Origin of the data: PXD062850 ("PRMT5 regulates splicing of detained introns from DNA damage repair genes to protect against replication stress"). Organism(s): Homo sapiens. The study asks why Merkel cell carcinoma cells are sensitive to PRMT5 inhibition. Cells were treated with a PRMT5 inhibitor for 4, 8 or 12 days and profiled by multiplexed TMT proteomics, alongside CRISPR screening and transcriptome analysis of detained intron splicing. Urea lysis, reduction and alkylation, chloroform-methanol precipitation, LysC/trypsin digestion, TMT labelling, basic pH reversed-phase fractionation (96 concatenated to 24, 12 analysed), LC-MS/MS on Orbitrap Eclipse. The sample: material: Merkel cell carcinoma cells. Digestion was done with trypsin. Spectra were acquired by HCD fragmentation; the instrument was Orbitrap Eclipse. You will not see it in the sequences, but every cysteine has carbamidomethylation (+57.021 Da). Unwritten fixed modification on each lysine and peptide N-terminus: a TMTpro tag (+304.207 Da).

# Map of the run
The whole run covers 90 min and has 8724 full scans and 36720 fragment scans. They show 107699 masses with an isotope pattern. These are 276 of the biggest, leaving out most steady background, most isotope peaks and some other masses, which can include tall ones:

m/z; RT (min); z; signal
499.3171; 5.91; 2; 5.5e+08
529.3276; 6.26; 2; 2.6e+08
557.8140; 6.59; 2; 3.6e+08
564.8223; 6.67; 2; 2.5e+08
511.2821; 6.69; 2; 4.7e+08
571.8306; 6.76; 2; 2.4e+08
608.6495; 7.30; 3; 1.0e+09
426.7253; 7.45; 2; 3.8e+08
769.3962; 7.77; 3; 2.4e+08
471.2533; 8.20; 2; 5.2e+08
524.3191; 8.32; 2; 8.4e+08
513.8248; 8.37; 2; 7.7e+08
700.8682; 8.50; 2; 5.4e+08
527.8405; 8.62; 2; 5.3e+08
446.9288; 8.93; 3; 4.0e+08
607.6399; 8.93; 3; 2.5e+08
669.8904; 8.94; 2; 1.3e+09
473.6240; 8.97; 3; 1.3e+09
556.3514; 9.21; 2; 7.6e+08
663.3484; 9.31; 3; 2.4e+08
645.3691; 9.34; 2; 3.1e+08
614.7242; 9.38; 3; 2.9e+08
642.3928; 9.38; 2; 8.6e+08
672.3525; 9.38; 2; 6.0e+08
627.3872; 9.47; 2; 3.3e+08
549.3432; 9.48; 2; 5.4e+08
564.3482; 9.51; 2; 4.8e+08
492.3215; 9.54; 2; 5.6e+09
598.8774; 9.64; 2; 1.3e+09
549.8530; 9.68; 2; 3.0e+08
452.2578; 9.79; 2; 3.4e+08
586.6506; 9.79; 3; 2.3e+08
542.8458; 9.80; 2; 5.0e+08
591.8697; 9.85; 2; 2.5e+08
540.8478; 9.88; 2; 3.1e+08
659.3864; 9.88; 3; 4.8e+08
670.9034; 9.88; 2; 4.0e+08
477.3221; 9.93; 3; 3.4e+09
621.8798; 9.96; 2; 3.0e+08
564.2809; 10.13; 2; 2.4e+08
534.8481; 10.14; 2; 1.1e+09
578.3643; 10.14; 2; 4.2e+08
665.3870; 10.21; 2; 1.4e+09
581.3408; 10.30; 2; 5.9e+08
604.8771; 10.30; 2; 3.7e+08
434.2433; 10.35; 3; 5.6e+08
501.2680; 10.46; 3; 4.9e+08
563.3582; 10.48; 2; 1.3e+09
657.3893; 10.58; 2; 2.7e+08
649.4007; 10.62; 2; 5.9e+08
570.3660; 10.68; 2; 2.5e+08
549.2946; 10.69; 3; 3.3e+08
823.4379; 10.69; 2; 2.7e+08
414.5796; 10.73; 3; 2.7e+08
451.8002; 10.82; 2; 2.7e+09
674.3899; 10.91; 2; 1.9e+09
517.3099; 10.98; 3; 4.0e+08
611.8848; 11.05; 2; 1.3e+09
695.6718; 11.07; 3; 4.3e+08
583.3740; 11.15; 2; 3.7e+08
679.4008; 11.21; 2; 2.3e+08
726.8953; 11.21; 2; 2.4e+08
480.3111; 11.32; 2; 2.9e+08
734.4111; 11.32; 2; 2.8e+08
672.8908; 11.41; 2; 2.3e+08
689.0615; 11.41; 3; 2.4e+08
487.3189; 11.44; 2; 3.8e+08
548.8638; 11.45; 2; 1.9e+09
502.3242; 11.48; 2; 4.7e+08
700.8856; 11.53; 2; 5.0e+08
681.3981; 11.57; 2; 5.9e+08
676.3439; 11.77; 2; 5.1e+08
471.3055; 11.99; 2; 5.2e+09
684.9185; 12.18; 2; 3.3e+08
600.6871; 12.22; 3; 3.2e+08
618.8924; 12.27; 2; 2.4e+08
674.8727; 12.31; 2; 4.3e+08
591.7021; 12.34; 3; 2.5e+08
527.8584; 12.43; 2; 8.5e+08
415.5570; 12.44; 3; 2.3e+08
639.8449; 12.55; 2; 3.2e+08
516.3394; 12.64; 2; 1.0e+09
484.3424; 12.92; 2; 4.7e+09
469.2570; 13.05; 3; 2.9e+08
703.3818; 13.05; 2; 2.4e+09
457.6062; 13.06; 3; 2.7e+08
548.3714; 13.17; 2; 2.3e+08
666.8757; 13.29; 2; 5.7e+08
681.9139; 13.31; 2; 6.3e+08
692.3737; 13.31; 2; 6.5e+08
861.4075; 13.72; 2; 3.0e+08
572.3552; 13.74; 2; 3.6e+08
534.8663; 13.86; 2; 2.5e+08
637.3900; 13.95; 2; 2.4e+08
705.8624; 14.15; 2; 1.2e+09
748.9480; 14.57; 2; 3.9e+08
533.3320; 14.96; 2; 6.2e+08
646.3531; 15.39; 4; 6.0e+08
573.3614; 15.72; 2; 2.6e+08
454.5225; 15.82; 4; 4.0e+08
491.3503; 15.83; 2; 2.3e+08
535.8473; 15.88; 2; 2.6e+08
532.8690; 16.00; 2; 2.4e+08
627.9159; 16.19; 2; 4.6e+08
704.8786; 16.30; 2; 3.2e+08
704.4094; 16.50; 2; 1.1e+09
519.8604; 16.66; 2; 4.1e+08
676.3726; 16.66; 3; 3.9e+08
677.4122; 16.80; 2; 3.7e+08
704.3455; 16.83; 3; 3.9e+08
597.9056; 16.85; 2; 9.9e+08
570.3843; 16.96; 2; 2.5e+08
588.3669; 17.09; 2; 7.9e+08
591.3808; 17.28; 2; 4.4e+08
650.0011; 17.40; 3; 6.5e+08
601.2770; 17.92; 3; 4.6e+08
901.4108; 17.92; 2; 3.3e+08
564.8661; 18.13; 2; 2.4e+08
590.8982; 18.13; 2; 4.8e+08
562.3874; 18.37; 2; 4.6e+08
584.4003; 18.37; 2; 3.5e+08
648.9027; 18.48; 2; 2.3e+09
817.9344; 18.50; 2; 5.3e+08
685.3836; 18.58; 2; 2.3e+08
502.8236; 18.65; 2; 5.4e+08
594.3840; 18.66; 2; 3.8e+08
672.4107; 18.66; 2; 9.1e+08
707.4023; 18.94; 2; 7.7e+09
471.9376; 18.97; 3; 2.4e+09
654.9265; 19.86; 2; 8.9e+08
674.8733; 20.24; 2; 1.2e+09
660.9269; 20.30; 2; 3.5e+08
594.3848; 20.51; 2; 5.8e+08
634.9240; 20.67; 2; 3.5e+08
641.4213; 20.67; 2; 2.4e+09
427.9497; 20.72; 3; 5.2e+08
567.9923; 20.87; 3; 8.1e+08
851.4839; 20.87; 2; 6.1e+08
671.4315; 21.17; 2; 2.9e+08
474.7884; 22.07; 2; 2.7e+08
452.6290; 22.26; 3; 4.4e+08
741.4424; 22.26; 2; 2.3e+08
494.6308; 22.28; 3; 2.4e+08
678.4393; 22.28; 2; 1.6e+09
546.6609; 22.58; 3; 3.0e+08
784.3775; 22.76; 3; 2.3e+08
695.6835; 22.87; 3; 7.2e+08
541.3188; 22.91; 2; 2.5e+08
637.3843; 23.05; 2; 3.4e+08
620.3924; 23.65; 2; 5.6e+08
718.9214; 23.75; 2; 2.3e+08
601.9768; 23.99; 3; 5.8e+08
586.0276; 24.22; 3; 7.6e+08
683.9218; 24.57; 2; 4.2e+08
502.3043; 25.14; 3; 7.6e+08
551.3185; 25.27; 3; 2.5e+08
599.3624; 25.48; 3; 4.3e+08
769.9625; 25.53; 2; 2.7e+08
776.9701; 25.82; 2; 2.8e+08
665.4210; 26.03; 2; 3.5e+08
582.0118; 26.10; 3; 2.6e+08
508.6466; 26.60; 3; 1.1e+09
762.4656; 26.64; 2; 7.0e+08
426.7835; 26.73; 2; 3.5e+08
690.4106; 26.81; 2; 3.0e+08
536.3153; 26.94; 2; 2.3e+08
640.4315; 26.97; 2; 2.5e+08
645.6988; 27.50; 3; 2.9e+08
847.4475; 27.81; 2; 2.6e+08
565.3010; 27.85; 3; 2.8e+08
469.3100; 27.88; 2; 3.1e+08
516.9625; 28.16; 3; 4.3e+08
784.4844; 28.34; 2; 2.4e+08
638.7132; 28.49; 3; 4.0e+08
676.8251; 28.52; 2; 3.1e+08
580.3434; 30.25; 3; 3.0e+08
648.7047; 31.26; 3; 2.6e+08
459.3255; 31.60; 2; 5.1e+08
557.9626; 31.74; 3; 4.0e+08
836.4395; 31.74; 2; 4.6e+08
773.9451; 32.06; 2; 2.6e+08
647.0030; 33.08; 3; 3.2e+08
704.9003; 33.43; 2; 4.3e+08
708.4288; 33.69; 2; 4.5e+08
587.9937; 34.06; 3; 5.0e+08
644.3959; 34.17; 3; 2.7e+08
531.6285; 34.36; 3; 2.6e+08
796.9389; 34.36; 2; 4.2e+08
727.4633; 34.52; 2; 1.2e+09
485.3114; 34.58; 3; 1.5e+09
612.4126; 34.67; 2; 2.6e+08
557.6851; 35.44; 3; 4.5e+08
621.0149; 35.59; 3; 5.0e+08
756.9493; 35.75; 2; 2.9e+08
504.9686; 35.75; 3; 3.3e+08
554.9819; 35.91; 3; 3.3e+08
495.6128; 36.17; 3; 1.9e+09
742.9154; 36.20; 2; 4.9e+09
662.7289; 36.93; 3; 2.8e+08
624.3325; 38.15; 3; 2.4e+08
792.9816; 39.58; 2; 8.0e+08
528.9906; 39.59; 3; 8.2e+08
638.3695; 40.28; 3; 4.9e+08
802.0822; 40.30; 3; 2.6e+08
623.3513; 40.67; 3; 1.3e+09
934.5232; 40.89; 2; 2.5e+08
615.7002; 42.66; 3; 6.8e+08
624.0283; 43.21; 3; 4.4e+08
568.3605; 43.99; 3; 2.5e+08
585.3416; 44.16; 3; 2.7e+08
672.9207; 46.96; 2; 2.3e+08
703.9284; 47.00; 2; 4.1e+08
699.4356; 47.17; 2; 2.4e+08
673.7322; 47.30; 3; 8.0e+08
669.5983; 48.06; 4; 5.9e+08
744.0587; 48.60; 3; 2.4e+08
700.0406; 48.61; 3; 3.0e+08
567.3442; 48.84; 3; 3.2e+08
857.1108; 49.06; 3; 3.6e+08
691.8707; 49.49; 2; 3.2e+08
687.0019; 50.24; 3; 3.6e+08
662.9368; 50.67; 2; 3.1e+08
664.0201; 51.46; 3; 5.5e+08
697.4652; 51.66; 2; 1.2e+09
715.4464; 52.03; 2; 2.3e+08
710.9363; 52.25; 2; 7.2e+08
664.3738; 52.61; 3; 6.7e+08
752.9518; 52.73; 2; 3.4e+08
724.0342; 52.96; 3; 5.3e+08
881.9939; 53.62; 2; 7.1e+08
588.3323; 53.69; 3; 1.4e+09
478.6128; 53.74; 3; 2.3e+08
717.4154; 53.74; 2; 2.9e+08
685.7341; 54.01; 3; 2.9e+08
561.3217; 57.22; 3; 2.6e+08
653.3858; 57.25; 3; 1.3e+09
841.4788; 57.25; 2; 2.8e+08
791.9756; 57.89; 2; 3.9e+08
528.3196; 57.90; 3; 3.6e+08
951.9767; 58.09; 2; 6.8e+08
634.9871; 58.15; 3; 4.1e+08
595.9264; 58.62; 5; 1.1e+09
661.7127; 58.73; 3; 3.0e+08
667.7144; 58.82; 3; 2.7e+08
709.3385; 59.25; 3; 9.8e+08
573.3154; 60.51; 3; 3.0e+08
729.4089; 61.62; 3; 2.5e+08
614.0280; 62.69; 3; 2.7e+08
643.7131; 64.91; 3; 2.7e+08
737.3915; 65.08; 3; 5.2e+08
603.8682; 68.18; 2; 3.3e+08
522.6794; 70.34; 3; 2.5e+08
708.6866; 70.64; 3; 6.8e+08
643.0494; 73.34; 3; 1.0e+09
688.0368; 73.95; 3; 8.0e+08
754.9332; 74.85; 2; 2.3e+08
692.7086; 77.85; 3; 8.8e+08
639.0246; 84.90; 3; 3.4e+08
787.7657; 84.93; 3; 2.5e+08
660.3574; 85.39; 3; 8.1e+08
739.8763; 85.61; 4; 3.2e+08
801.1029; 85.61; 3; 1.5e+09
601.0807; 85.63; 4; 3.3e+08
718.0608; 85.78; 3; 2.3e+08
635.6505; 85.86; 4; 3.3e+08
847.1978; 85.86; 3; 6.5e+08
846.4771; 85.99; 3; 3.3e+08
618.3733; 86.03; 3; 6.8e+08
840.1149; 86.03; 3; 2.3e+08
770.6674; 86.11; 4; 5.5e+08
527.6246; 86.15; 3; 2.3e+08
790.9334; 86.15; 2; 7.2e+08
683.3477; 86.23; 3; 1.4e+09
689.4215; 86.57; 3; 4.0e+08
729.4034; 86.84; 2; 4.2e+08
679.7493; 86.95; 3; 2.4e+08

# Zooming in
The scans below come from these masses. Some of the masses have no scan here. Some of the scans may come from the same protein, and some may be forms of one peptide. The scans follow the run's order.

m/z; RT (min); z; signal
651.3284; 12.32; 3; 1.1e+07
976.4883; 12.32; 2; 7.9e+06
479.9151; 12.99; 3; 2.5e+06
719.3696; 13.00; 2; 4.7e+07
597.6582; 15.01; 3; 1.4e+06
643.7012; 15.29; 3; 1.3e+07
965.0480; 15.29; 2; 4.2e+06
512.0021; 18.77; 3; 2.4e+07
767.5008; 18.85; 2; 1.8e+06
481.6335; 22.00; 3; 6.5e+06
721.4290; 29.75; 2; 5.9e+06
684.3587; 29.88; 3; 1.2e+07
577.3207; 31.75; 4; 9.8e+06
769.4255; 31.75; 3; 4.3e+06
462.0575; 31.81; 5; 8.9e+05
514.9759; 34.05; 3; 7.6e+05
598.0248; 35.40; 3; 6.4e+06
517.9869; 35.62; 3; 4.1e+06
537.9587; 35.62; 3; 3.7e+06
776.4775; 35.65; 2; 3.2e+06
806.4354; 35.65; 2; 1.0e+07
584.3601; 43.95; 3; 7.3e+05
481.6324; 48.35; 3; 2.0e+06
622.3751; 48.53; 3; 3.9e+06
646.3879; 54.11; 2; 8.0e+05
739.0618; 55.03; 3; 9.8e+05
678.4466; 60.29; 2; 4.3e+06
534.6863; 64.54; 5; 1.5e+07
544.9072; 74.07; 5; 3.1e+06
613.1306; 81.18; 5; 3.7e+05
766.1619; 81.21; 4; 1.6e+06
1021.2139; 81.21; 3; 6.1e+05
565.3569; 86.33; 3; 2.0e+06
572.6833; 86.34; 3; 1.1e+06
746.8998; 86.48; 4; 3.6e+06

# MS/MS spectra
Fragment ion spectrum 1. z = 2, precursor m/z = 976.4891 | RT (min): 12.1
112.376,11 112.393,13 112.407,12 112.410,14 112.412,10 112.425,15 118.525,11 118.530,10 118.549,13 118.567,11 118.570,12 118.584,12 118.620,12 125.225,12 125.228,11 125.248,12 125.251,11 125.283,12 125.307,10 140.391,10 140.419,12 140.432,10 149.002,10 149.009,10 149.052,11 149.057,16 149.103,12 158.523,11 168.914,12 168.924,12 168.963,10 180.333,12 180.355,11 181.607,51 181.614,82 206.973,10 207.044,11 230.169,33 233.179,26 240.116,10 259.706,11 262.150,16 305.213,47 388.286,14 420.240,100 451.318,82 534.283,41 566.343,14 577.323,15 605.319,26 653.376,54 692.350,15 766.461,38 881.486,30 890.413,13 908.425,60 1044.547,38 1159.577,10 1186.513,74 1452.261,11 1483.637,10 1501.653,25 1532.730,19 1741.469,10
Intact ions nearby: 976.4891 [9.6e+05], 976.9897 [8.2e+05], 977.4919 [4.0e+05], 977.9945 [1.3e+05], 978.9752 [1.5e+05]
Ranked matches:
#1 N(+0.98)NASTDYDLSDK (secure)
Fragment assignments: 420.240 (b1) | 451.318 (y1) | 1186.513 (b8) | 908.425 (b6) | 653.376 (y3) | 305.213 (cleaved tag) | 534.283 (b2) | 1044.547 (y6) | 766.461 (y4) | 881.486 (y5) | 605.319 (b3) | 1501.653 (b11) | 1532.730 (y11) | 577.323 (a3) | 692.350 (b4) | 566.343 (y2) | 890.413 (b6-H2O) | 1483.637 (b11-H2O) | 1159.577 (y7)

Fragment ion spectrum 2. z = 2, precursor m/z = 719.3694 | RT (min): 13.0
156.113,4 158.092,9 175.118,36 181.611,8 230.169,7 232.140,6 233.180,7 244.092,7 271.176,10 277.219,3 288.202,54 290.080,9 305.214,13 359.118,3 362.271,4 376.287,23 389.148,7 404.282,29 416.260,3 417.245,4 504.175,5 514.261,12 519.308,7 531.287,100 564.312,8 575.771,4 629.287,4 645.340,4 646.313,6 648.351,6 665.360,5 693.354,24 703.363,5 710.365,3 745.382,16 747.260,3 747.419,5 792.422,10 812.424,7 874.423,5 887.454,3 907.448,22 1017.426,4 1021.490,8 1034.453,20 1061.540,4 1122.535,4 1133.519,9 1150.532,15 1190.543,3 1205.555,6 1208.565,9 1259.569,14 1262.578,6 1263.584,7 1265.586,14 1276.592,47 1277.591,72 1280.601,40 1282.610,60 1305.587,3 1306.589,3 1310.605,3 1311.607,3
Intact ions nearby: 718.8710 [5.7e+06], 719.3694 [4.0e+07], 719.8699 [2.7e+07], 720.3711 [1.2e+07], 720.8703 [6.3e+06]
Ranked matches:
#1 VCEVDNELR (secure)
Fragment assignments: 531.287 (y4) | 288.202 (y2) | 175.118 (y1) | 404.282 (b1) | 693.354 (b3) | 376.287 (a1) | 907.448 (b5) | 1034.453 (y8) | 745.382 (y6) | 1150.532 (b7) | 305.214 (cleaved tag) | 514.261 (y4-NH3) | 271.176 (y2-NH3) | 792.422 (b4) | 158.092 (y1-NH3) | 290.080 (CE internal) | 1021.490 (b6) | 564.312 (b2) | 244.092 (NE internal) | 389.148 (CEV internal) | 646.313 (y5) | 874.423 (y7) | 504.175 (CEVD internal) | 665.360 (a3) | 629.287 (y5-NH3) | 417.245 (y3) | 1017.426 (y8-NH3) | 1122.535 (a7) | 359.118 (DNE internal) | 710.365 (p-H2O++)

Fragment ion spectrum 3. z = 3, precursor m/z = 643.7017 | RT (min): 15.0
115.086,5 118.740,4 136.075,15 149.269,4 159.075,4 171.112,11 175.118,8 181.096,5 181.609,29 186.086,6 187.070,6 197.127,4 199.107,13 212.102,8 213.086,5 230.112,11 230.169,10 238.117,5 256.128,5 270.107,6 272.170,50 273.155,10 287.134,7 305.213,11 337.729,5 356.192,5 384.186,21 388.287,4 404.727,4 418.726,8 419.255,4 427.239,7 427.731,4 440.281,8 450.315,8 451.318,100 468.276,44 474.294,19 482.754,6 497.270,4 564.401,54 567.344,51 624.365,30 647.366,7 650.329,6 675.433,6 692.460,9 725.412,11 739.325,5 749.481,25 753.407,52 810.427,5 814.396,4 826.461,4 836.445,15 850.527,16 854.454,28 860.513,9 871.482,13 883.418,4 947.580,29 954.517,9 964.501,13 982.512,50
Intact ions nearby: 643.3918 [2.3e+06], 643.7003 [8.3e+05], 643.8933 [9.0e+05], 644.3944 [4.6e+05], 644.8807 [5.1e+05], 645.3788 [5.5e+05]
Ranked matches:
#1 YVGETQPTGQIK (secure)
Fragment assignments: 451.318 (y1) | 564.401 (y2) | 753.407 (b4) | 567.344 (b2) | 982.512 (b6) | 468.276 (b1) | 624.365 (b3) | 947.580 (y6) | 854.454 (b5) | 749.481 (y4) | 384.186 (QPTG internal) | 474.294 (y6++) | 850.527 (y5) | 136.075 (imm. Y) | 836.445 (b5-H2O) | 964.501 (b6-H2O) | 199.107 (PT internal) | 305.213 (cleaved tag) | 171.112 (PT-CO internal) | 230.112 (TQ internal) | 725.412 (a4) | 692.460 (y3) | 954.517 (a6) | 212.102 (TQ-H2O internal) | 440.281 (a1) | 287.134 (TGQ internal) | 186.086 (GQ internal) | 187.070 (GE internal) | 675.433 (y3-NH3) | 181.096 (PT-H2O internal) | 238.117 (PTG-H2O internal) | 256.128 (PTG internal) | 826.461 (a5) | 159.075 (TG internal) | 497.270 (PTGQI internal)

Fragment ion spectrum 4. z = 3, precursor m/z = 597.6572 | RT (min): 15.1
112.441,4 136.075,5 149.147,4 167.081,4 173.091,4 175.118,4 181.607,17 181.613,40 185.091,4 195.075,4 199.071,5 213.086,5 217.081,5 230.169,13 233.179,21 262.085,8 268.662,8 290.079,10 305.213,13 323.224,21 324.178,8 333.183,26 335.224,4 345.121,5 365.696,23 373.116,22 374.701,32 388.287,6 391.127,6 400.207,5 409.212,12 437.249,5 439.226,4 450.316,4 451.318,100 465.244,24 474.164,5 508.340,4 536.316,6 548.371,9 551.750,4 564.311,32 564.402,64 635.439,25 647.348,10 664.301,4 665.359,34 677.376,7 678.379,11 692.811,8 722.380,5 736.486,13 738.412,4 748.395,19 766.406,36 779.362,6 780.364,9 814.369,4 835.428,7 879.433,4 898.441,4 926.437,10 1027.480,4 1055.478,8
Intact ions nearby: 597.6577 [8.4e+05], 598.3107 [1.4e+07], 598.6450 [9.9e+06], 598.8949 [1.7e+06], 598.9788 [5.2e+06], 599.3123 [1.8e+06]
Ranked matches:
#1 CVTTCETALK (secure)
Fragment assignments: 451.318 (y1) | 564.402 (y2) | 766.406 (b4) | 665.359 (b3) | 564.311 (b2) | 635.439 (y3) | 465.244 (b1) | 373.116 (TCE-H2O internal) | 748.395 (b4-H2O) | 736.486 (y4) | 305.213 (cleaved tag) | 290.079 (CE internal) | 926.437 (b5) | 647.348 (b3-H2O) | 262.085 (TC internal) | 1055.478 (b6) | 391.127 (TCE internal) | 536.316 (a2) | 437.249 (a1) | 1027.480 (a6) | 898.441 (a5) | 173.091 (TA internal) | 738.412 (a4)

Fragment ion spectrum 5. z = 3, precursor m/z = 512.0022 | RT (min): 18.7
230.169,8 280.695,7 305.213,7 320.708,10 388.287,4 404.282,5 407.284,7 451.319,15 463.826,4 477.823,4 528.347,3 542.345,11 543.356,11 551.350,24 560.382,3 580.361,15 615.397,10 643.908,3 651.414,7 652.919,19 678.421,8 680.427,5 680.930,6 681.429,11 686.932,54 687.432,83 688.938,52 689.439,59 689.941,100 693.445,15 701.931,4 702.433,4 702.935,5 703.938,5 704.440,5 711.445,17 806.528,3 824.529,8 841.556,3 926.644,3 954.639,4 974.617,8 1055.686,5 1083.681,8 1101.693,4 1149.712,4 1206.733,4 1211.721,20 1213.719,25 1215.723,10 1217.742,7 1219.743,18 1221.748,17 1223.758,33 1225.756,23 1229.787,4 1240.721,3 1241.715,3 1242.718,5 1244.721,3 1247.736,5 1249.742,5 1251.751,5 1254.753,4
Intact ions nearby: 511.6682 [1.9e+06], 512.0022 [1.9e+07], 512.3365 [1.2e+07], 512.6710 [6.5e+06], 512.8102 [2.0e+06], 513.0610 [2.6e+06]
Ranked matches:
#1 ILGPRLEK (probable)
Fragment assignments: 451.319 (y1) | 580.361 (y2) | 693.445 (y3) | 542.345 (b7++) | 1083.681 (b7) | 824.529 (b5-NH3) | 305.213 (cleaved tag) | 1055.686 (a7) | 954.639 (b6) | 477.823 (b6++) | 841.556 (b5) | 926.644 (a6)

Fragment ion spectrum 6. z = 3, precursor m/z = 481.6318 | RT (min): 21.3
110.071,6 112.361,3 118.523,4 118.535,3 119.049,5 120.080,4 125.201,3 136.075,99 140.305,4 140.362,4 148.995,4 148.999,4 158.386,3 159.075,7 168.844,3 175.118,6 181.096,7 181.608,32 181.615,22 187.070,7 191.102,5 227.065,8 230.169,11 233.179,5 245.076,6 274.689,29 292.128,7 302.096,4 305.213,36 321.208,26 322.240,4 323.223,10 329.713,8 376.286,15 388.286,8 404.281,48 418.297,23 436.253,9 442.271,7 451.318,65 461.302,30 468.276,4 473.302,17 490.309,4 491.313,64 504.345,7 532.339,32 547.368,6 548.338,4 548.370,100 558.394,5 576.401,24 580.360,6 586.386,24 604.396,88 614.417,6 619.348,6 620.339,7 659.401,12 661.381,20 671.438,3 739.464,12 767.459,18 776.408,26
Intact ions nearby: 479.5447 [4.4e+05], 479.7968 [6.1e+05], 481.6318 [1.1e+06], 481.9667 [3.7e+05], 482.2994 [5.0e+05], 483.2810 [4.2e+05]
Ranked matches:
#1 VSLYQPK (probable)
Fragment assignments: 548.370 (y2) | 136.075 (imm. Y) | 604.396 (b3) | 451.318 (y1) | 491.313 (b2) | 404.281 (b1) | 305.213 (cleaved tag) | 274.689 (y2++) | 576.401 (a3) | 586.386 (b3-H2O) | 767.459 (b4) | 473.302 (b2-H2O) | 376.286 (a1) | 739.464 (a4) | 659.401 (y3-NH3) | 292.128 (YQ internal) | 468.276 (y5-NH3++)

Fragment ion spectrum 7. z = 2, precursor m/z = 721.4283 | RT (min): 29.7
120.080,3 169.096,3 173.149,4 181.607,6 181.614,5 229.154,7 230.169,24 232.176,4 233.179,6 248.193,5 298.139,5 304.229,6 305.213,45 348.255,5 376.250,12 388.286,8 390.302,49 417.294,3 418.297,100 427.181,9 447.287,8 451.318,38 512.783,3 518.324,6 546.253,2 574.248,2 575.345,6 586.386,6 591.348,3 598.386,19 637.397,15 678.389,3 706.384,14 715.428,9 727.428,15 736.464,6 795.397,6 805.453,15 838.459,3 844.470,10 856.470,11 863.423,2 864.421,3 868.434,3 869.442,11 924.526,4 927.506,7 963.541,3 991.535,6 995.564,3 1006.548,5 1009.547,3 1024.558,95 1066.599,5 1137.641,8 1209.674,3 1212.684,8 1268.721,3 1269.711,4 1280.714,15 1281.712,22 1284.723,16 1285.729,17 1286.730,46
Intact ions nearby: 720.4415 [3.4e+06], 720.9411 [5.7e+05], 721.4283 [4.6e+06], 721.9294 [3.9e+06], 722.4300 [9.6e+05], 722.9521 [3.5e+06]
Ranked matches:
#1 LPAEEFK (secure)
Fragment assignments: 418.297 (b1) | 1024.558 (y6) | 390.302 (a1) | 305.213 (cleaved tag) | 451.318 (y1) | 598.386 (y2) | 727.428 (y3) | 856.470 (y4) | 844.470 (b5) | 715.428 (b4) | 427.181 (PAEE internal) | 927.506 (y5) | 586.386 (b3) | 991.535 (b6) | 1006.548 (y6-H2O) | 298.139 (PAE internal) | 512.783 (y6++) | 963.541 (a6) | 120.080 (imm. F) | 838.459 (y4-H2O) | 169.096 (PA internal) | 574.248 (PAEEF internal)

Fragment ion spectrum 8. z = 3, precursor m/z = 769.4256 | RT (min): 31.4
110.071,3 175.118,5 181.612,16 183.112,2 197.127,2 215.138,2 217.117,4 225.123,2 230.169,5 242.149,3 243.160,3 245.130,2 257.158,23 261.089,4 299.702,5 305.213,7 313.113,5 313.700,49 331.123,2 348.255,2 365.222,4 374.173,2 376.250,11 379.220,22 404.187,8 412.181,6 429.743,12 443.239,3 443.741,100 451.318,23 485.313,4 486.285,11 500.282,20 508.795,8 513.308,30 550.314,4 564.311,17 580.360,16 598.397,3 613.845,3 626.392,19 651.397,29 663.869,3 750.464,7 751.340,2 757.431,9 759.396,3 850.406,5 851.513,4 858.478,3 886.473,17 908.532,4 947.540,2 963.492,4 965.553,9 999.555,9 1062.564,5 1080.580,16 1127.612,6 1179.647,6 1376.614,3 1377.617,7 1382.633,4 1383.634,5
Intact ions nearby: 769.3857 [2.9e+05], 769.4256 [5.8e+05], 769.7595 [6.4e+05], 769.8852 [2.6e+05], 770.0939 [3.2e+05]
Ranked matches:
#1 AHLMEIQVN(+0.98)GGTVAEK (secure)
Fragment assignments: 443.741 (b5++) | 313.700 (b3++) | 513.308 (b2) | 651.397 (y3) | 257.158 (b2++) | 451.318 (y1) | 379.220 (b4++) | 500.282 (b6++) | 626.392 (b3) | 886.473 (b5) | 564.311 (b7++) | 580.360 (y2) | 1080.580 (y8) | 376.250 (b1) | 965.553 (y7) | 999.555 (b6) | 757.431 (b4) | 750.464 (y4) | 305.213 (cleaved tag) | 1179.647 (y9) | 1127.612 (b7) | 1062.564 (y8-H2O) | 261.089 (ME internal) | 908.532 (y6) | 851.513 (y5) | 485.313 (a2) | 110.071 (imm. H) | 598.397 (a3) | 858.478 (a5) | 242.149 (IQ internal) | 613.845 (b8++) | 374.173 (LME internal) | 331.123 (N(+0.98)GGT internal) | 348.255 (a1) | 245.130 (LM internal) | 947.540 (y7-H2O)

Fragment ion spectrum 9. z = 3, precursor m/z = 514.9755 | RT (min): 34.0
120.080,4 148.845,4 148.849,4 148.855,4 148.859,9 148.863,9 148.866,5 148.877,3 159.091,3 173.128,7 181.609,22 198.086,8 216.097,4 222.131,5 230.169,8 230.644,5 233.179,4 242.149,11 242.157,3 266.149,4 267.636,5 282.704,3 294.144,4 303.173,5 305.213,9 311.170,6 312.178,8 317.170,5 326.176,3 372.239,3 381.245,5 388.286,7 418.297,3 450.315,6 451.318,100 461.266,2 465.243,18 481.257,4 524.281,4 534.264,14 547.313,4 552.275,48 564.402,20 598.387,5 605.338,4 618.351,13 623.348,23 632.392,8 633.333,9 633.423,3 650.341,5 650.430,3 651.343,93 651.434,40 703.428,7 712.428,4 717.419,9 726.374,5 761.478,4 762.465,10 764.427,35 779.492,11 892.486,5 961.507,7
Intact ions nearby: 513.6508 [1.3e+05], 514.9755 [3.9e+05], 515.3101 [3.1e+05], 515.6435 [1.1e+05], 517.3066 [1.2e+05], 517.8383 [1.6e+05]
Ranked matches:
#1 CSVLQSLK (secure)
Fragment assignments: 451.318 (y1) | 651.343 (b3) | 552.275 (b2) | 651.434 (y3) | 764.427 (b4) | 623.348 (a3) | 564.402 (y2) | 465.243 (b1) | 534.264 (b2-H2O) | 779.492 (y4) | 242.149 (LQ internal) | 762.465 (y4-NH3) | 305.213 (cleaved tag) | 633.333 (b3-H2O) | 198.086 (QS-H2O internal) | 961.507 (b6-H2O) | 381.245 (y4-H2O++) | 892.486 (b5) | 761.478 (y4-H2O) | 216.097 (QS internal) | 524.281 (a2) | 282.704 (y2++) | 633.423 (y3-H2O)

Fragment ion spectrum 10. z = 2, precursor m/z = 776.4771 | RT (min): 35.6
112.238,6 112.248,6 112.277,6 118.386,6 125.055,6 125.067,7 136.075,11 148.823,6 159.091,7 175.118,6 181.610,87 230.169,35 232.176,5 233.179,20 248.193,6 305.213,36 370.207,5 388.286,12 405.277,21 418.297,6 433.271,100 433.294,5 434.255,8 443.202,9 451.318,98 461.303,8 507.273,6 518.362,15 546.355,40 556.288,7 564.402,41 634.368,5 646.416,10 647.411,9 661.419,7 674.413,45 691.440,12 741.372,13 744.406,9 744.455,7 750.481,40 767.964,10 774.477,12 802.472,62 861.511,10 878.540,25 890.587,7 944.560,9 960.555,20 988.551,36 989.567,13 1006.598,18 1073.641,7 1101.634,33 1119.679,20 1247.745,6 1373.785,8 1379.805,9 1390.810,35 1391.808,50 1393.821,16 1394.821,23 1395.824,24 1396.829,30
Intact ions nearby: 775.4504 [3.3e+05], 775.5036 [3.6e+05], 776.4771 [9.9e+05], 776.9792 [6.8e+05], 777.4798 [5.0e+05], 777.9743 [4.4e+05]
Ranked matches:
#1 QIQQWIK (secure)
Fragment assignments: 433.271 (b1) | 451.318 (y1) | 802.472 (b4) | 674.413 (b3) | 564.402 (y2) | 546.355 (b2) | 750.481 (y3) | 305.213 (cleaved tag) | 988.551 (b5) | 1101.634 (b6) | 878.540 (y4) | 405.277 (a1) | 1119.679 (y6) | 960.555 (a5) | 1006.598 (y5) | 518.362 (a2) | 989.567 (y5-NH3) | 774.477 (a4) | 861.511 (y4-NH3) | 646.416 (a3) | 767.964 (p-NH3++) | 443.202 (QQW internal) | 1073.641 (a6) | 159.091 (imm. W) | 556.288 (IQQW internal) | 370.207 (IQQ internal)

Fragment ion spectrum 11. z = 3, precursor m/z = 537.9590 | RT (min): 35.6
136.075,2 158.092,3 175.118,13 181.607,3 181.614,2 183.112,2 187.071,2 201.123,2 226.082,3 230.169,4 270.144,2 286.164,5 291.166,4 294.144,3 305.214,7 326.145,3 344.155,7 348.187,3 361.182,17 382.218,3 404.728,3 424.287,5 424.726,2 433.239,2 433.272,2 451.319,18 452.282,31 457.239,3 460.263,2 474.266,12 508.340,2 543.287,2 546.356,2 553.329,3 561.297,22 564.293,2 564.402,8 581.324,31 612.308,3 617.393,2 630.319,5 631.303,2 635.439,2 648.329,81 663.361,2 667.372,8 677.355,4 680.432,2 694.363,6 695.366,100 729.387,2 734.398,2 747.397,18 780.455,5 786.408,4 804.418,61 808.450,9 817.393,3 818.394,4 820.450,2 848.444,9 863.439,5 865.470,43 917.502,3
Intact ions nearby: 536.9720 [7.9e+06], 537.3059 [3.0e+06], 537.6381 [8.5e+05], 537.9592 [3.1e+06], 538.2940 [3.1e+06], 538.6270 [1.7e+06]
Ranked matches:
#1 FENLGVSSLGER (secure)
Fragment assignments: 695.366 (b3) | 648.329 (y6) | 804.418 (y8) | 865.470 (b5) | 581.324 (b2) | 452.282 (b1) | 561.297 (y5) | 747.397 (y7) | 361.182 (y3) | 175.118 (y1) | 474.266 (y4) | 808.450 (b4) | 848.444 (b5-NH3) | 667.372 (a3) | 344.155 (y3-NH3) | 305.214 (cleaved tag) | 630.319 (y6-H2O) | 780.455 (a4) | 424.287 (a1) | 677.355 (b3-H2O) | 786.408 (y8-H2O) | 457.239 (y4-NH3) | 553.329 (a2) | 917.502 (y9) | 158.092 (y1-NH3) | 543.287 (y5-H2O) | 631.303 (y6-NH3) | 201.123 (SL internal) | 183.112 (SL-H2O internal) | 729.387 (y7-H2O) | 187.071 (GE internal)

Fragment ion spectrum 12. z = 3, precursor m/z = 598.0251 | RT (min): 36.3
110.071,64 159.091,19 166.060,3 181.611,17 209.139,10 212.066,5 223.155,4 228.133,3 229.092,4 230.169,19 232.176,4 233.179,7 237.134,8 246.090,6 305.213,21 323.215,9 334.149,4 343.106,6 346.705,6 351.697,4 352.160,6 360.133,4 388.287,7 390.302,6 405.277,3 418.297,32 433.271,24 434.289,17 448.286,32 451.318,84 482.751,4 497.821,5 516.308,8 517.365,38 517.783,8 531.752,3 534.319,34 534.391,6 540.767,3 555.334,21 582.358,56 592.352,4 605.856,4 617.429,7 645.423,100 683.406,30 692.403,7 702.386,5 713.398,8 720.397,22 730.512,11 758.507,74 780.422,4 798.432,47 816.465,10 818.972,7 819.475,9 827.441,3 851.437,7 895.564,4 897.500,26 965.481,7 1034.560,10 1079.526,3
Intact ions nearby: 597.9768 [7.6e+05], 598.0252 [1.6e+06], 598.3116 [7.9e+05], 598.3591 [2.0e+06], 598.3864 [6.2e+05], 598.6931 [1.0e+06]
Ranked matches:
#1 LVQIHVDTMK (secure)
Fragment assignments: 645.423 (b3) | 451.318 (y1) | 758.507 (b4) | 110.071 (imm. H) | 582.358 (y2) | 798.432 (y4) | 517.365 (b2) | 418.297 (b1) | 448.286 (b5++) | 683.406 (y3) | 897.500 (y5) | 555.334 (b7++) | 305.213 (cleaved tag) | 434.289 (y1-NH3) | 730.512 (a4) | 1034.560 (y6) | 209.139 (HV-CO internal) | 517.783 (y6++) | 237.134 (HV internal) | 617.429 (a3) | 390.302 (a1) | 352.160 (HVD internal) | 497.821 (b6++) | 605.856 (b8++) | 895.564 (b5) | 592.352 (p-NH3+++) | 780.422 (y4-H2O) | 228.133 (VQ internal)

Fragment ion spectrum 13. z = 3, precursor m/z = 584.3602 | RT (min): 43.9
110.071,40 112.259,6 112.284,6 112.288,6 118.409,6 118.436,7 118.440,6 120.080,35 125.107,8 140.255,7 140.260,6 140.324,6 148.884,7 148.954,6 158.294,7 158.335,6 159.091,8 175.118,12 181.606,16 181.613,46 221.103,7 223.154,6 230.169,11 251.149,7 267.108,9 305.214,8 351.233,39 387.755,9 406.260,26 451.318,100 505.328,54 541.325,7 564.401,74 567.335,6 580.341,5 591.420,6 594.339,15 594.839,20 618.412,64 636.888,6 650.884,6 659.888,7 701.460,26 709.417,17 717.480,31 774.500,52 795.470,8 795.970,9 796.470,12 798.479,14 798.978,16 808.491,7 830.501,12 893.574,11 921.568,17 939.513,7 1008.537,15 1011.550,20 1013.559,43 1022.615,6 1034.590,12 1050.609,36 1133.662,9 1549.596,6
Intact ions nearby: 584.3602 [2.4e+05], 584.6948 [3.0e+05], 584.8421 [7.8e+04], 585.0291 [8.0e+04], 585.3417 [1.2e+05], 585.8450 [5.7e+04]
Ranked matches:
#1 TVIVGFEHLK (secure)
Fragment assignments: 451.318 (y1) | 564.401 (y2) | 618.412 (b3) | 505.328 (b2) | 774.500 (b5) | 110.071 (imm. H) | 351.233 (y3++) | 1050.609 (b7) | 120.080 (imm. F) | 717.480 (b4) | 701.460 (y3) | 406.260 (b1) | 594.839 (b8++ 13C) | 921.568 (b6) | 594.339 (b8++) | 830.501 (y4) | 1034.590 (y6) | 893.574 (a6) | 267.108 (EH internal) | 1133.662 (y7) | 305.214 (cleaved tag) | 251.149 (HL internal) | 567.335 (y7++) | 223.154 (HL-CO internal) | 1022.615 (a7) | 650.884 (b9++)

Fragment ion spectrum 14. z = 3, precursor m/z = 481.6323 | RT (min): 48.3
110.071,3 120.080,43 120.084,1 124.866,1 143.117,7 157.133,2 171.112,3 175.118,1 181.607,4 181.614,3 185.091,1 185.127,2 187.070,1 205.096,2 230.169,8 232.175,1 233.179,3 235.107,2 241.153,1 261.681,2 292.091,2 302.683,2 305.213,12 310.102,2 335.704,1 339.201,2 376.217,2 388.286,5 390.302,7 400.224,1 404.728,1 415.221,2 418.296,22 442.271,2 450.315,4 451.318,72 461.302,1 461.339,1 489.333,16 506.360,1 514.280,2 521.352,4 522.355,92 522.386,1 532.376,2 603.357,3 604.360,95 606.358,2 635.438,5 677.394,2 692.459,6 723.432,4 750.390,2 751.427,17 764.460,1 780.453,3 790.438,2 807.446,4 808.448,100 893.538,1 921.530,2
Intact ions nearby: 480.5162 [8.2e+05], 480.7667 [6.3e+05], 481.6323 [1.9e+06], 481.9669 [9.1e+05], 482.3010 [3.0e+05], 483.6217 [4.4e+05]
Ranked matches:
#1 LADFGLAK (favoured)
#2 IADFGLAK (outside chance)
Fragment assignments for the first candidate: 808.448 (b5) | 604.360 (b3) | 522.355 (y2) | 451.318 (y1) | 120.080 (imm. F) | 418.296 (b1) | 751.427 (b4) | 489.333 (b2) | 305.213 (cleaved tag) | 390.302 (a1) | 143.117 (GL-CO internal) | 692.459 (y4) | 635.438 (y3) | 723.432 (a4) | 171.112 (GL internal) | 780.453 (a5) | 921.530 (b6) | 157.133 (LA-CO internal) | 790.438 (b5-H2O) | 261.681 (y2++) | 205.096 (FG internal) | 185.127 (LA internal) | 187.070 (AD internal) | 893.538 (a6) | 461.339 (a2)

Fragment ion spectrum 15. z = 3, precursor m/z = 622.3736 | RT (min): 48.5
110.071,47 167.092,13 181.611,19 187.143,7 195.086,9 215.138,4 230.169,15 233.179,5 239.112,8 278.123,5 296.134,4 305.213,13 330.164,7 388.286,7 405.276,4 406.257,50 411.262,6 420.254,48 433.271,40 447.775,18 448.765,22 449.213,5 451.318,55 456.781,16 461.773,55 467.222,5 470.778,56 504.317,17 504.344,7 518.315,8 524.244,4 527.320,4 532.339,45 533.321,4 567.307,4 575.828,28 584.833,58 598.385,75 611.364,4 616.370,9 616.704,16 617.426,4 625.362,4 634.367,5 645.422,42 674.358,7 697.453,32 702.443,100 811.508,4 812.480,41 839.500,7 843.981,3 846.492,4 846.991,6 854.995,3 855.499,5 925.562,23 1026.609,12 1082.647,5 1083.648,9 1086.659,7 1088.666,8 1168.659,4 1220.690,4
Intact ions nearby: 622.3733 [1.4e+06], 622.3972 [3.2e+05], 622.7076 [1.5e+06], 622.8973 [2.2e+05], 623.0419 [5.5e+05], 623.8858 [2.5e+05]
Ranked matches:
#1 QVLGHTLDVFK (secure)
Fragment assignments: 702.443 (b4) | 598.385 (y2) | 584.833 (b8++) | 470.778 (b6++) | 461.773 (b6-H2O++) | 451.318 (y1) | 420.254 (b5++) | 110.071 (imm. H) | 532.339 (b2) | 645.422 (b3) | 812.480 (y4) | 433.271 (b1) | 697.453 (y3) | 575.828 (b8-H2O++) | 925.562 (y5) | 616.704 (p-H2O+++ 13C) | 167.092 (GH-CO internal) | 305.213 (cleaved tag) | 1026.609 (y6) | 195.086 (GH internal) | 616.370 (p-H2O+++) | 239.112 (HT internal) | 518.315 (b7-H2O++) | 839.500 (b5) | 504.344 (a2) | 330.164 (TLD internal) | 187.143 (TL-CO internal) | 634.367 (b9++) | 467.222 (HTLD internal) | 278.123 (GHT-H2O internal) | 1168.659 (b8) | 617.426 (a3) | 215.138 (TL internal) | 811.508 (a5) | 405.276 (a1) | 1220.690 (y8) | 625.362 (b9-H2O++) | 527.320 (b7++) | 296.134 (GHT internal)

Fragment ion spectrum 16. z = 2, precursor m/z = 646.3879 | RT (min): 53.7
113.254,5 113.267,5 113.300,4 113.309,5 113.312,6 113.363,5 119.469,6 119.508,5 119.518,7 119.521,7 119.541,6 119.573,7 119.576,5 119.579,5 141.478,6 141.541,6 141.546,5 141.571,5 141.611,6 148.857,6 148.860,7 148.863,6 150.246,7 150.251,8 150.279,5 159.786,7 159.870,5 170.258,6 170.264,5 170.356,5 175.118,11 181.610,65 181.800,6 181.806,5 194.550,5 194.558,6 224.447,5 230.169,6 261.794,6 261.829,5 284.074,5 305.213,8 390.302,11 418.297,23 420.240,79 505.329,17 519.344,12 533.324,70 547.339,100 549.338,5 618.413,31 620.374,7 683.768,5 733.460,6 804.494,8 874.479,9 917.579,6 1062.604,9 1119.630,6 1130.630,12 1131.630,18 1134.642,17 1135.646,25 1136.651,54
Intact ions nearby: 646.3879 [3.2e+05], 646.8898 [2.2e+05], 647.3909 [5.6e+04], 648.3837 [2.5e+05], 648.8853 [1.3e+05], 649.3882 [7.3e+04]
Ranked matches:
#1 LMALALAER (probable)
Fragment assignments: 418.297 (b1) | 175.118 (y1) | 390.302 (a1) | 874.479 (y8) | 305.213 (cleaved tag) | 804.494 (b5) | 620.374 (b3) | 733.460 (b4) | 917.579 (b6) | 549.338 (b2)

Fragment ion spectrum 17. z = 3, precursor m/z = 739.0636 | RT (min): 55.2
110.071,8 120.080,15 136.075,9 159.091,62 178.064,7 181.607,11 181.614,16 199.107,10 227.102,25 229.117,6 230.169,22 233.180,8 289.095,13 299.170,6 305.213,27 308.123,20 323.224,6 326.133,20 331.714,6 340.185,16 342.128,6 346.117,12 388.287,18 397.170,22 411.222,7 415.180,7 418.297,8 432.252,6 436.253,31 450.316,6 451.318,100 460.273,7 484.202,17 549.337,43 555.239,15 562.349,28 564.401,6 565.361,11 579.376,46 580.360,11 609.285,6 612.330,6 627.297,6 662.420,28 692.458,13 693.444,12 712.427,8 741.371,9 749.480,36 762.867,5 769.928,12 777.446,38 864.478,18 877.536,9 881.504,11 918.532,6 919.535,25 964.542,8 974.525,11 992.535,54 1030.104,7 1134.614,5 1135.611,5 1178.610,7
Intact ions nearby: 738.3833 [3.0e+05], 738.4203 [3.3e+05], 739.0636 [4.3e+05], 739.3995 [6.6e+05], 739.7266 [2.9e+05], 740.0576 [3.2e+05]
Ranked matches:
#1 MILDSQWCQGLQK (secure)
Fragment assignments: 451.318 (y1) | 159.091 (imm. W) | 992.535 (b6) | 579.376 (y2) | 549.337 (b2) | 777.446 (b4) | 749.480 (y4) | 436.253 (b1) | 562.349 (y2-NH3) | 662.420 (b3) | 305.213 (cleaved tag) | 864.478 (b5) | 692.458 (y3) | 289.095 (CQ internal) | 346.117 (CQG internal) | 974.525 (b6-H2O) | 877.536 (y5) | 964.542 (a6) | 1178.610 (b7) | 229.117 (LD internal) | 299.170 (QGL internal) | 612.330 (y7++)

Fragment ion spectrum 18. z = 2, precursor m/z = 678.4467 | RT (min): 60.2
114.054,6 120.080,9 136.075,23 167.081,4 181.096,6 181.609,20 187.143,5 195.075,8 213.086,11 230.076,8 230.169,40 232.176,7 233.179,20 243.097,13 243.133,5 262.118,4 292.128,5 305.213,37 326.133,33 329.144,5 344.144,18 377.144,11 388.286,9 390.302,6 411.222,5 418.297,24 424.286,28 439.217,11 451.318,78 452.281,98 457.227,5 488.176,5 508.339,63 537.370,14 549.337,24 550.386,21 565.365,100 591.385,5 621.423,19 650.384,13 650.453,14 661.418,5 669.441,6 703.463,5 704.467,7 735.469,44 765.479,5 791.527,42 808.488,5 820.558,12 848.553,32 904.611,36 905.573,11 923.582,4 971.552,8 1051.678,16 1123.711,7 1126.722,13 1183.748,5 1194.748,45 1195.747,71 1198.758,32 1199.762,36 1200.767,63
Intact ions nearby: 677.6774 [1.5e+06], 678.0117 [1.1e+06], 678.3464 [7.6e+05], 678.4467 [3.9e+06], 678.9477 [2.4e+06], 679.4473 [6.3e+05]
Ranked matches:
#1 FLIGLGK (probable)
Fragment assignments: 565.365 (b2) | 452.281 (b1) | 451.318 (y1) | 508.339 (y2) | 735.469 (b4) | 791.527 (y5) | 305.213 (cleaved tag) | 904.611 (y6) | 848.553 (b5) | 424.286 (a1) | 621.423 (y3) | 650.453 (a3) | 537.370 (a2) | 820.558 (a5) | 905.573 (b6) | 120.080 (imm. F) | 669.441 (p-H2O++) | 661.418 (y4-NH3)

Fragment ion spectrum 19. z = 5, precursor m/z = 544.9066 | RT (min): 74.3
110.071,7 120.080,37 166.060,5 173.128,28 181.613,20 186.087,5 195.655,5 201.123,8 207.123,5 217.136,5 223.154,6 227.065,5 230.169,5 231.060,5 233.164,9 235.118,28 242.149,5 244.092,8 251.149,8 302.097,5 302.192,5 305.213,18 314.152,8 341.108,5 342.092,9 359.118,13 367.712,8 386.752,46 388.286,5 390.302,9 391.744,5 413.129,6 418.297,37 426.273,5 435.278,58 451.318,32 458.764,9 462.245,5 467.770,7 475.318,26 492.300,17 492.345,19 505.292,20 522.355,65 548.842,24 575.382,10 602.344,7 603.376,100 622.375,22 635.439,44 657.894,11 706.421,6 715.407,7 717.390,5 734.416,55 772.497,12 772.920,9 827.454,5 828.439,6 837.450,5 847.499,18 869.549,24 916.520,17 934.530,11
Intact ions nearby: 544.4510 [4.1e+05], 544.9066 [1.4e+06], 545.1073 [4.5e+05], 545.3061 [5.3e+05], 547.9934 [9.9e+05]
Ranked matches:
#1 LGQMLSIQDDAFINPHLAK isolated at M+1 (secure)
Fragment assignments: 603.376 (b3) | 522.355 (y2) | 435.278 (y5++) | 734.416 (b4) | 386.752 (y4++) | 635.439 (y3) | 120.080 (imm. F) | 418.297 (b1) | 451.318 (y1) | 173.128 (LS-CO internal) | 235.118 (PH internal) | 475.318 (b2) | 548.842 (y7++) | 869.549 (y5) | 622.375 (y8++) | 847.499 (b5) | 305.213 (cleaved tag) | 492.300 (y6++) | 916.520 (b6-H2O) | 359.118 (QDD internal) | 772.497 (y4) | 934.530 (b6) | 657.894 (y9++) | 575.382 (a3) | 390.302 (a1) | 772.920 (y11++) | 251.149 (HL internal) | 201.123 (LS internal) | 244.092 (QD internal) | 110.071 (imm. H) | 715.407 (y10++) | 223.154 (HL-CO internal) | 706.421 (a4) | 828.439 (y12-NH3++) | 242.149 (IQ internal) | 462.245 (INPH internal) | 717.390 (b4-NH3) | 207.123 (PH-CO internal) | 302.097 (DDA internal) | 231.060 (DD internal) | 186.087 (GQ internal)

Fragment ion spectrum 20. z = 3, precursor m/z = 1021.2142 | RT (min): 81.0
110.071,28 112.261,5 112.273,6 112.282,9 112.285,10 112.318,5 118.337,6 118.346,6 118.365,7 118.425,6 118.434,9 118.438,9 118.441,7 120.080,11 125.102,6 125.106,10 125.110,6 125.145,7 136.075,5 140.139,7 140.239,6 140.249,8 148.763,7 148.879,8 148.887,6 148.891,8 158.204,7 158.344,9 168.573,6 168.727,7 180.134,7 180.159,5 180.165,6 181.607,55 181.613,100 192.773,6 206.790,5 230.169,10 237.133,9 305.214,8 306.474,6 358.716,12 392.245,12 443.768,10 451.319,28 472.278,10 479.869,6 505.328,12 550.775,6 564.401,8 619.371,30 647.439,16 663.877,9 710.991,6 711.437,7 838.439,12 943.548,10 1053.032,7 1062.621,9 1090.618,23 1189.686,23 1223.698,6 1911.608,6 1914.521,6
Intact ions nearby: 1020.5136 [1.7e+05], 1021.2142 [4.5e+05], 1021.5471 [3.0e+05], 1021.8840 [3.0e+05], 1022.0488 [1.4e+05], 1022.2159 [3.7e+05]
Ranked matches:
#1 SINPLGGFVHYGEVTNDFVM(+15.99)LK (secure)
Fragment assignments: 619.371 (b3) | 451.319 (y1) | 110.071 (imm. H) | 1090.618 (b8) | 1189.686 (b9) | 647.439 (y3-CH4SO) | 505.328 (b2) | 392.245 (b1) | 838.439 (b13++) | 120.080 (imm. F) | 943.548 (b7) | 663.877 (b10++) | 1062.621 (a8) | 305.214 (cleaved tag) | 564.401 (y2) | 711.437 (y3) | 1053.032 (b17++) | 1223.698 (y8-CH4SO) | 136.075 (imm. Y)

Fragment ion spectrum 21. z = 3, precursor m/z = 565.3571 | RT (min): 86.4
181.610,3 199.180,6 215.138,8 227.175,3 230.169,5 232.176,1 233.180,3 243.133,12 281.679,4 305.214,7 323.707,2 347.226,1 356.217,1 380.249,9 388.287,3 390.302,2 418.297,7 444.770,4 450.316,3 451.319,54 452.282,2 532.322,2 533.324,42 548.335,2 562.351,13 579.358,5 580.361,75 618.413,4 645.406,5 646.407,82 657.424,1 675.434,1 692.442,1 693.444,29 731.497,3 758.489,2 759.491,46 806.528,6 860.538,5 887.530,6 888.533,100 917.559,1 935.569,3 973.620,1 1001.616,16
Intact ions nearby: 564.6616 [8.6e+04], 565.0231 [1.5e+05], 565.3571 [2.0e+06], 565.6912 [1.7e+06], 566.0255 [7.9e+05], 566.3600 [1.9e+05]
Ranked matches:
#1 LDILELLEK (secure)
Fragment assignments: 888.533 (b5) | 646.407 (b3) | 580.361 (y2) | 451.319 (y1) | 759.491 (b4) | 533.324 (b2) | 693.444 (y3) | 1001.616 (b6) | 562.351 (y2-H2O) | 243.133 (LE internal) | 215.138 (LE-CO internal) | 418.297 (b1) | 305.214 (cleaved tag) | 806.528 (y4) | 199.180 (IL-CO internal) | 860.538 (a5) | 618.413 (a3) | 281.679 (y2-H2O++) | 227.175 (IL internal) | 731.497 (a4) | 935.569 (y5) | 390.302 (a1) | 347.226 (y3++) | 675.434 (y3-H2O) | 917.559 (y5-H2O) | 356.217 (ILE internal) | 973.620 (a6)

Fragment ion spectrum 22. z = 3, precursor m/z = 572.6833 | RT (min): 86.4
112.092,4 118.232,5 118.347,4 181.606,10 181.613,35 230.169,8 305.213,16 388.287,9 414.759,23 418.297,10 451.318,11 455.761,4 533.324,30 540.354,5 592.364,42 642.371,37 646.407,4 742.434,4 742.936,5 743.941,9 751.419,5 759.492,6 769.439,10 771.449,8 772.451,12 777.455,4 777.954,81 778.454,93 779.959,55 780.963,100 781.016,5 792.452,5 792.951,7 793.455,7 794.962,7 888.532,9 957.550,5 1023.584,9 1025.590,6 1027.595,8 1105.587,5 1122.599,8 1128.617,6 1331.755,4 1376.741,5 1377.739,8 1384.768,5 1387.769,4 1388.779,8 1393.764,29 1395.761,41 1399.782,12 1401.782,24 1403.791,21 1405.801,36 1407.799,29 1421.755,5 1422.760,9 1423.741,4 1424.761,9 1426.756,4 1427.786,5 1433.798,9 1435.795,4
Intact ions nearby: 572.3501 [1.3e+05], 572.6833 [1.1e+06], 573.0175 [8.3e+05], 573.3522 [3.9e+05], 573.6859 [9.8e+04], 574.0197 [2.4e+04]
Ranked matches: unknown

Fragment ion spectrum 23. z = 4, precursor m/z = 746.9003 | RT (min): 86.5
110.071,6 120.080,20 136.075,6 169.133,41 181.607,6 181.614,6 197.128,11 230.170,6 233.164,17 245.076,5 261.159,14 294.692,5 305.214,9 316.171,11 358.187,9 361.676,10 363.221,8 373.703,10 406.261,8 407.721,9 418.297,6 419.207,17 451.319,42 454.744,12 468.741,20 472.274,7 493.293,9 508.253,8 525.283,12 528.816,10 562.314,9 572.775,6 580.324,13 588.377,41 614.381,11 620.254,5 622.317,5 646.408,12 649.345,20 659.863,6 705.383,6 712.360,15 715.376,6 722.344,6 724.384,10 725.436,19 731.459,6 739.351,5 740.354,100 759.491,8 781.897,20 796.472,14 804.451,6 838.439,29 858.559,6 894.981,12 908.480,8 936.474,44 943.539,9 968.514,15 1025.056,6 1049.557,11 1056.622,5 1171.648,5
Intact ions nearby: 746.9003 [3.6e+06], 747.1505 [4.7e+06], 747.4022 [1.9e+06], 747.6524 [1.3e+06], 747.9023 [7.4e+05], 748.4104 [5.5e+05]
Ranked matches:
#1 TSSCPVIFILDEFDLFAHHK (secure)
Fragment assignments: 740.354 (b4) | 936.474 (b6) | 451.319 (y1) | 169.133 (PV-CO internal) | 588.377 (y2) | 838.439 (y11++) | 781.897 (y10++) | 120.080 (imm. F) | 725.436 (y3) | 233.164 (IF-CO internal) | 712.360 (a4) | 968.514 (y13++) | 261.159 (IF internal) | 796.472 (y4) | 580.324 (b3) | 894.981 (y12++) | 1049.557 (b7) | 197.128 (PV internal) | 528.816 (y6++) | 724.384 (y9++) | 562.314 (b3-H2O) | 943.539 (y5) | 305.214 (cleaved tag) | 493.293 (b2) | 908.480 (a6) | 363.221 (y3++) | 406.261 (b1) | 472.274 (y5++) | 1025.056 (y14++) | 110.071 (imm. H) | 722.344 (b4-H2O) | 659.863 (y8++) | 715.376 (y9-H2O++) | 294.692 (y2++) | 1171.648 (y7) | 245.076 (DE internal) | 1056.622 (y6)

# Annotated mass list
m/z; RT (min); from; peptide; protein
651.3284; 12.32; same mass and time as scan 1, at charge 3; N(+0.98)NASTDYDLSDK; RPL3
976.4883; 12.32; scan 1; N(+0.98)NASTDYDLSDK; RPL3
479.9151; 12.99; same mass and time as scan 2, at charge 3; VCEVDNELR; SAMHD1
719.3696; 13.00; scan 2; VCEVDNELR; SAMHD1
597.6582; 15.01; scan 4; CVTTCETALK; PNKP
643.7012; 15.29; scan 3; YVGETQPTGQIK; SAMHD1
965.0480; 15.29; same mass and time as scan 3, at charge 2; YVGETQPTGQIK; SAMHD1
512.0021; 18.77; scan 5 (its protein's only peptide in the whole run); ILGPRLEK; TXN2 (rests on one peptide)
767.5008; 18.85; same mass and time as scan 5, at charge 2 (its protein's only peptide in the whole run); ILGPRLEK; TXN2 (rests on one peptide)
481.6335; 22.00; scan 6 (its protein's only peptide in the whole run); VSLYQPK; DCAF10 (rests on one peptide)
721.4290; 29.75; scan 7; LPAEEFK; PNKP
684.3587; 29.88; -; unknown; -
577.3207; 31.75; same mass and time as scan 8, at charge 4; AHLMEIQVN(+0.98)GGTVAEK; RPL3
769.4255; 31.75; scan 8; AHLMEIQVN(+0.98)GGTVAEK; RPL3
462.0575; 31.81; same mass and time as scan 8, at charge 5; AHLMEIQVN(+0.98)GGTVAEK; RPL3
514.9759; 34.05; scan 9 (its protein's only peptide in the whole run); CSVLQSLK; CENPI (rests on one peptide)
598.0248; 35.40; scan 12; LVQIHVDTMK; SAMHD1
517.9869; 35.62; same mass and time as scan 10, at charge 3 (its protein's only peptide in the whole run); QIQQWIK; MTIF3 (rests on one peptide)
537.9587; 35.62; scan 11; FENLGVSSLGER; SAMHD1
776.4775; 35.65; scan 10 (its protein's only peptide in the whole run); QIQQWIK; MTIF3 (rests on one peptide)
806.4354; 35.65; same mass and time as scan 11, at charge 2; FENLGVSSLGER; SAMHD1
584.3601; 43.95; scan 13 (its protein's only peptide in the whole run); TVIVGFEHLK; TMEM181 (rests on one peptide)
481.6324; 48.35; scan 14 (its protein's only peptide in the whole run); LADFGLAK (I or L uncertain); DCLK3 (or a close relative) (rests on one peptide)
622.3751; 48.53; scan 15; QVLGHTLDVFK; TOP3B
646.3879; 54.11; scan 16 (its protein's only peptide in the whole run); LMALALAER; ARHGAP33 (rests on one peptide)
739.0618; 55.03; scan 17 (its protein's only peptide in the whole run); MILDSQWCQGLQK; MAGI3 (rests on one peptide)
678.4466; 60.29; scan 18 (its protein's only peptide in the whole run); FLIGLGK; CMTR1 (rests on one peptide)
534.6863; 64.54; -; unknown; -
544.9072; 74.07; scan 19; LGQMLSIQDDAFINPHLAK isolated at M+1; COQ8A
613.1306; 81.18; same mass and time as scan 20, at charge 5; SINPLGGFVHYGEVTNDFVM(+15.99)LK; RPL3
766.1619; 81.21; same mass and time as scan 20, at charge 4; SINPLGGFVHYGEVTNDFVM(+15.99)LK; RPL3
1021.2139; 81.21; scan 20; SINPLGGFVHYGEVTNDFVM(+15.99)LK; RPL3
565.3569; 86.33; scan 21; LDILELLEK; ORC4
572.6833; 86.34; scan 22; unknown; -
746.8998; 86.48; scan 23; TSSCPVIFILDEFDLFAHHK; ORC4

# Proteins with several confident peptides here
- Scans 1, 8 and 20: 3 peptides of Large ribosomal subunit protein uL3 (RPL3, P39023). These scans cover residues 178-193 and 301-334 of its 403 residues.
- Scans 2, 3, 11 and 12: 4 peptides of Deoxynucleoside triphosphate triphosphohydrolase SAMHD1 (SAMHD1, Q9Y3Z3). These scans cover residues 86-97, 107-116, 340-348 and 456-467 of its 626 residues.
- Scans 4 and 7: 2 peptides of Bifunctional polynucleotide phosphatase/kinase (PNKP, Q96T60). These scans cover residues 227-233 and 405-414 of its 521 residues.
- Scans 21 and 23: 2 peptides of Origin recognition complex subunit 4 (ORC4, O43929). These scans cover residues 149-168 and 196-204 of its 436 residues.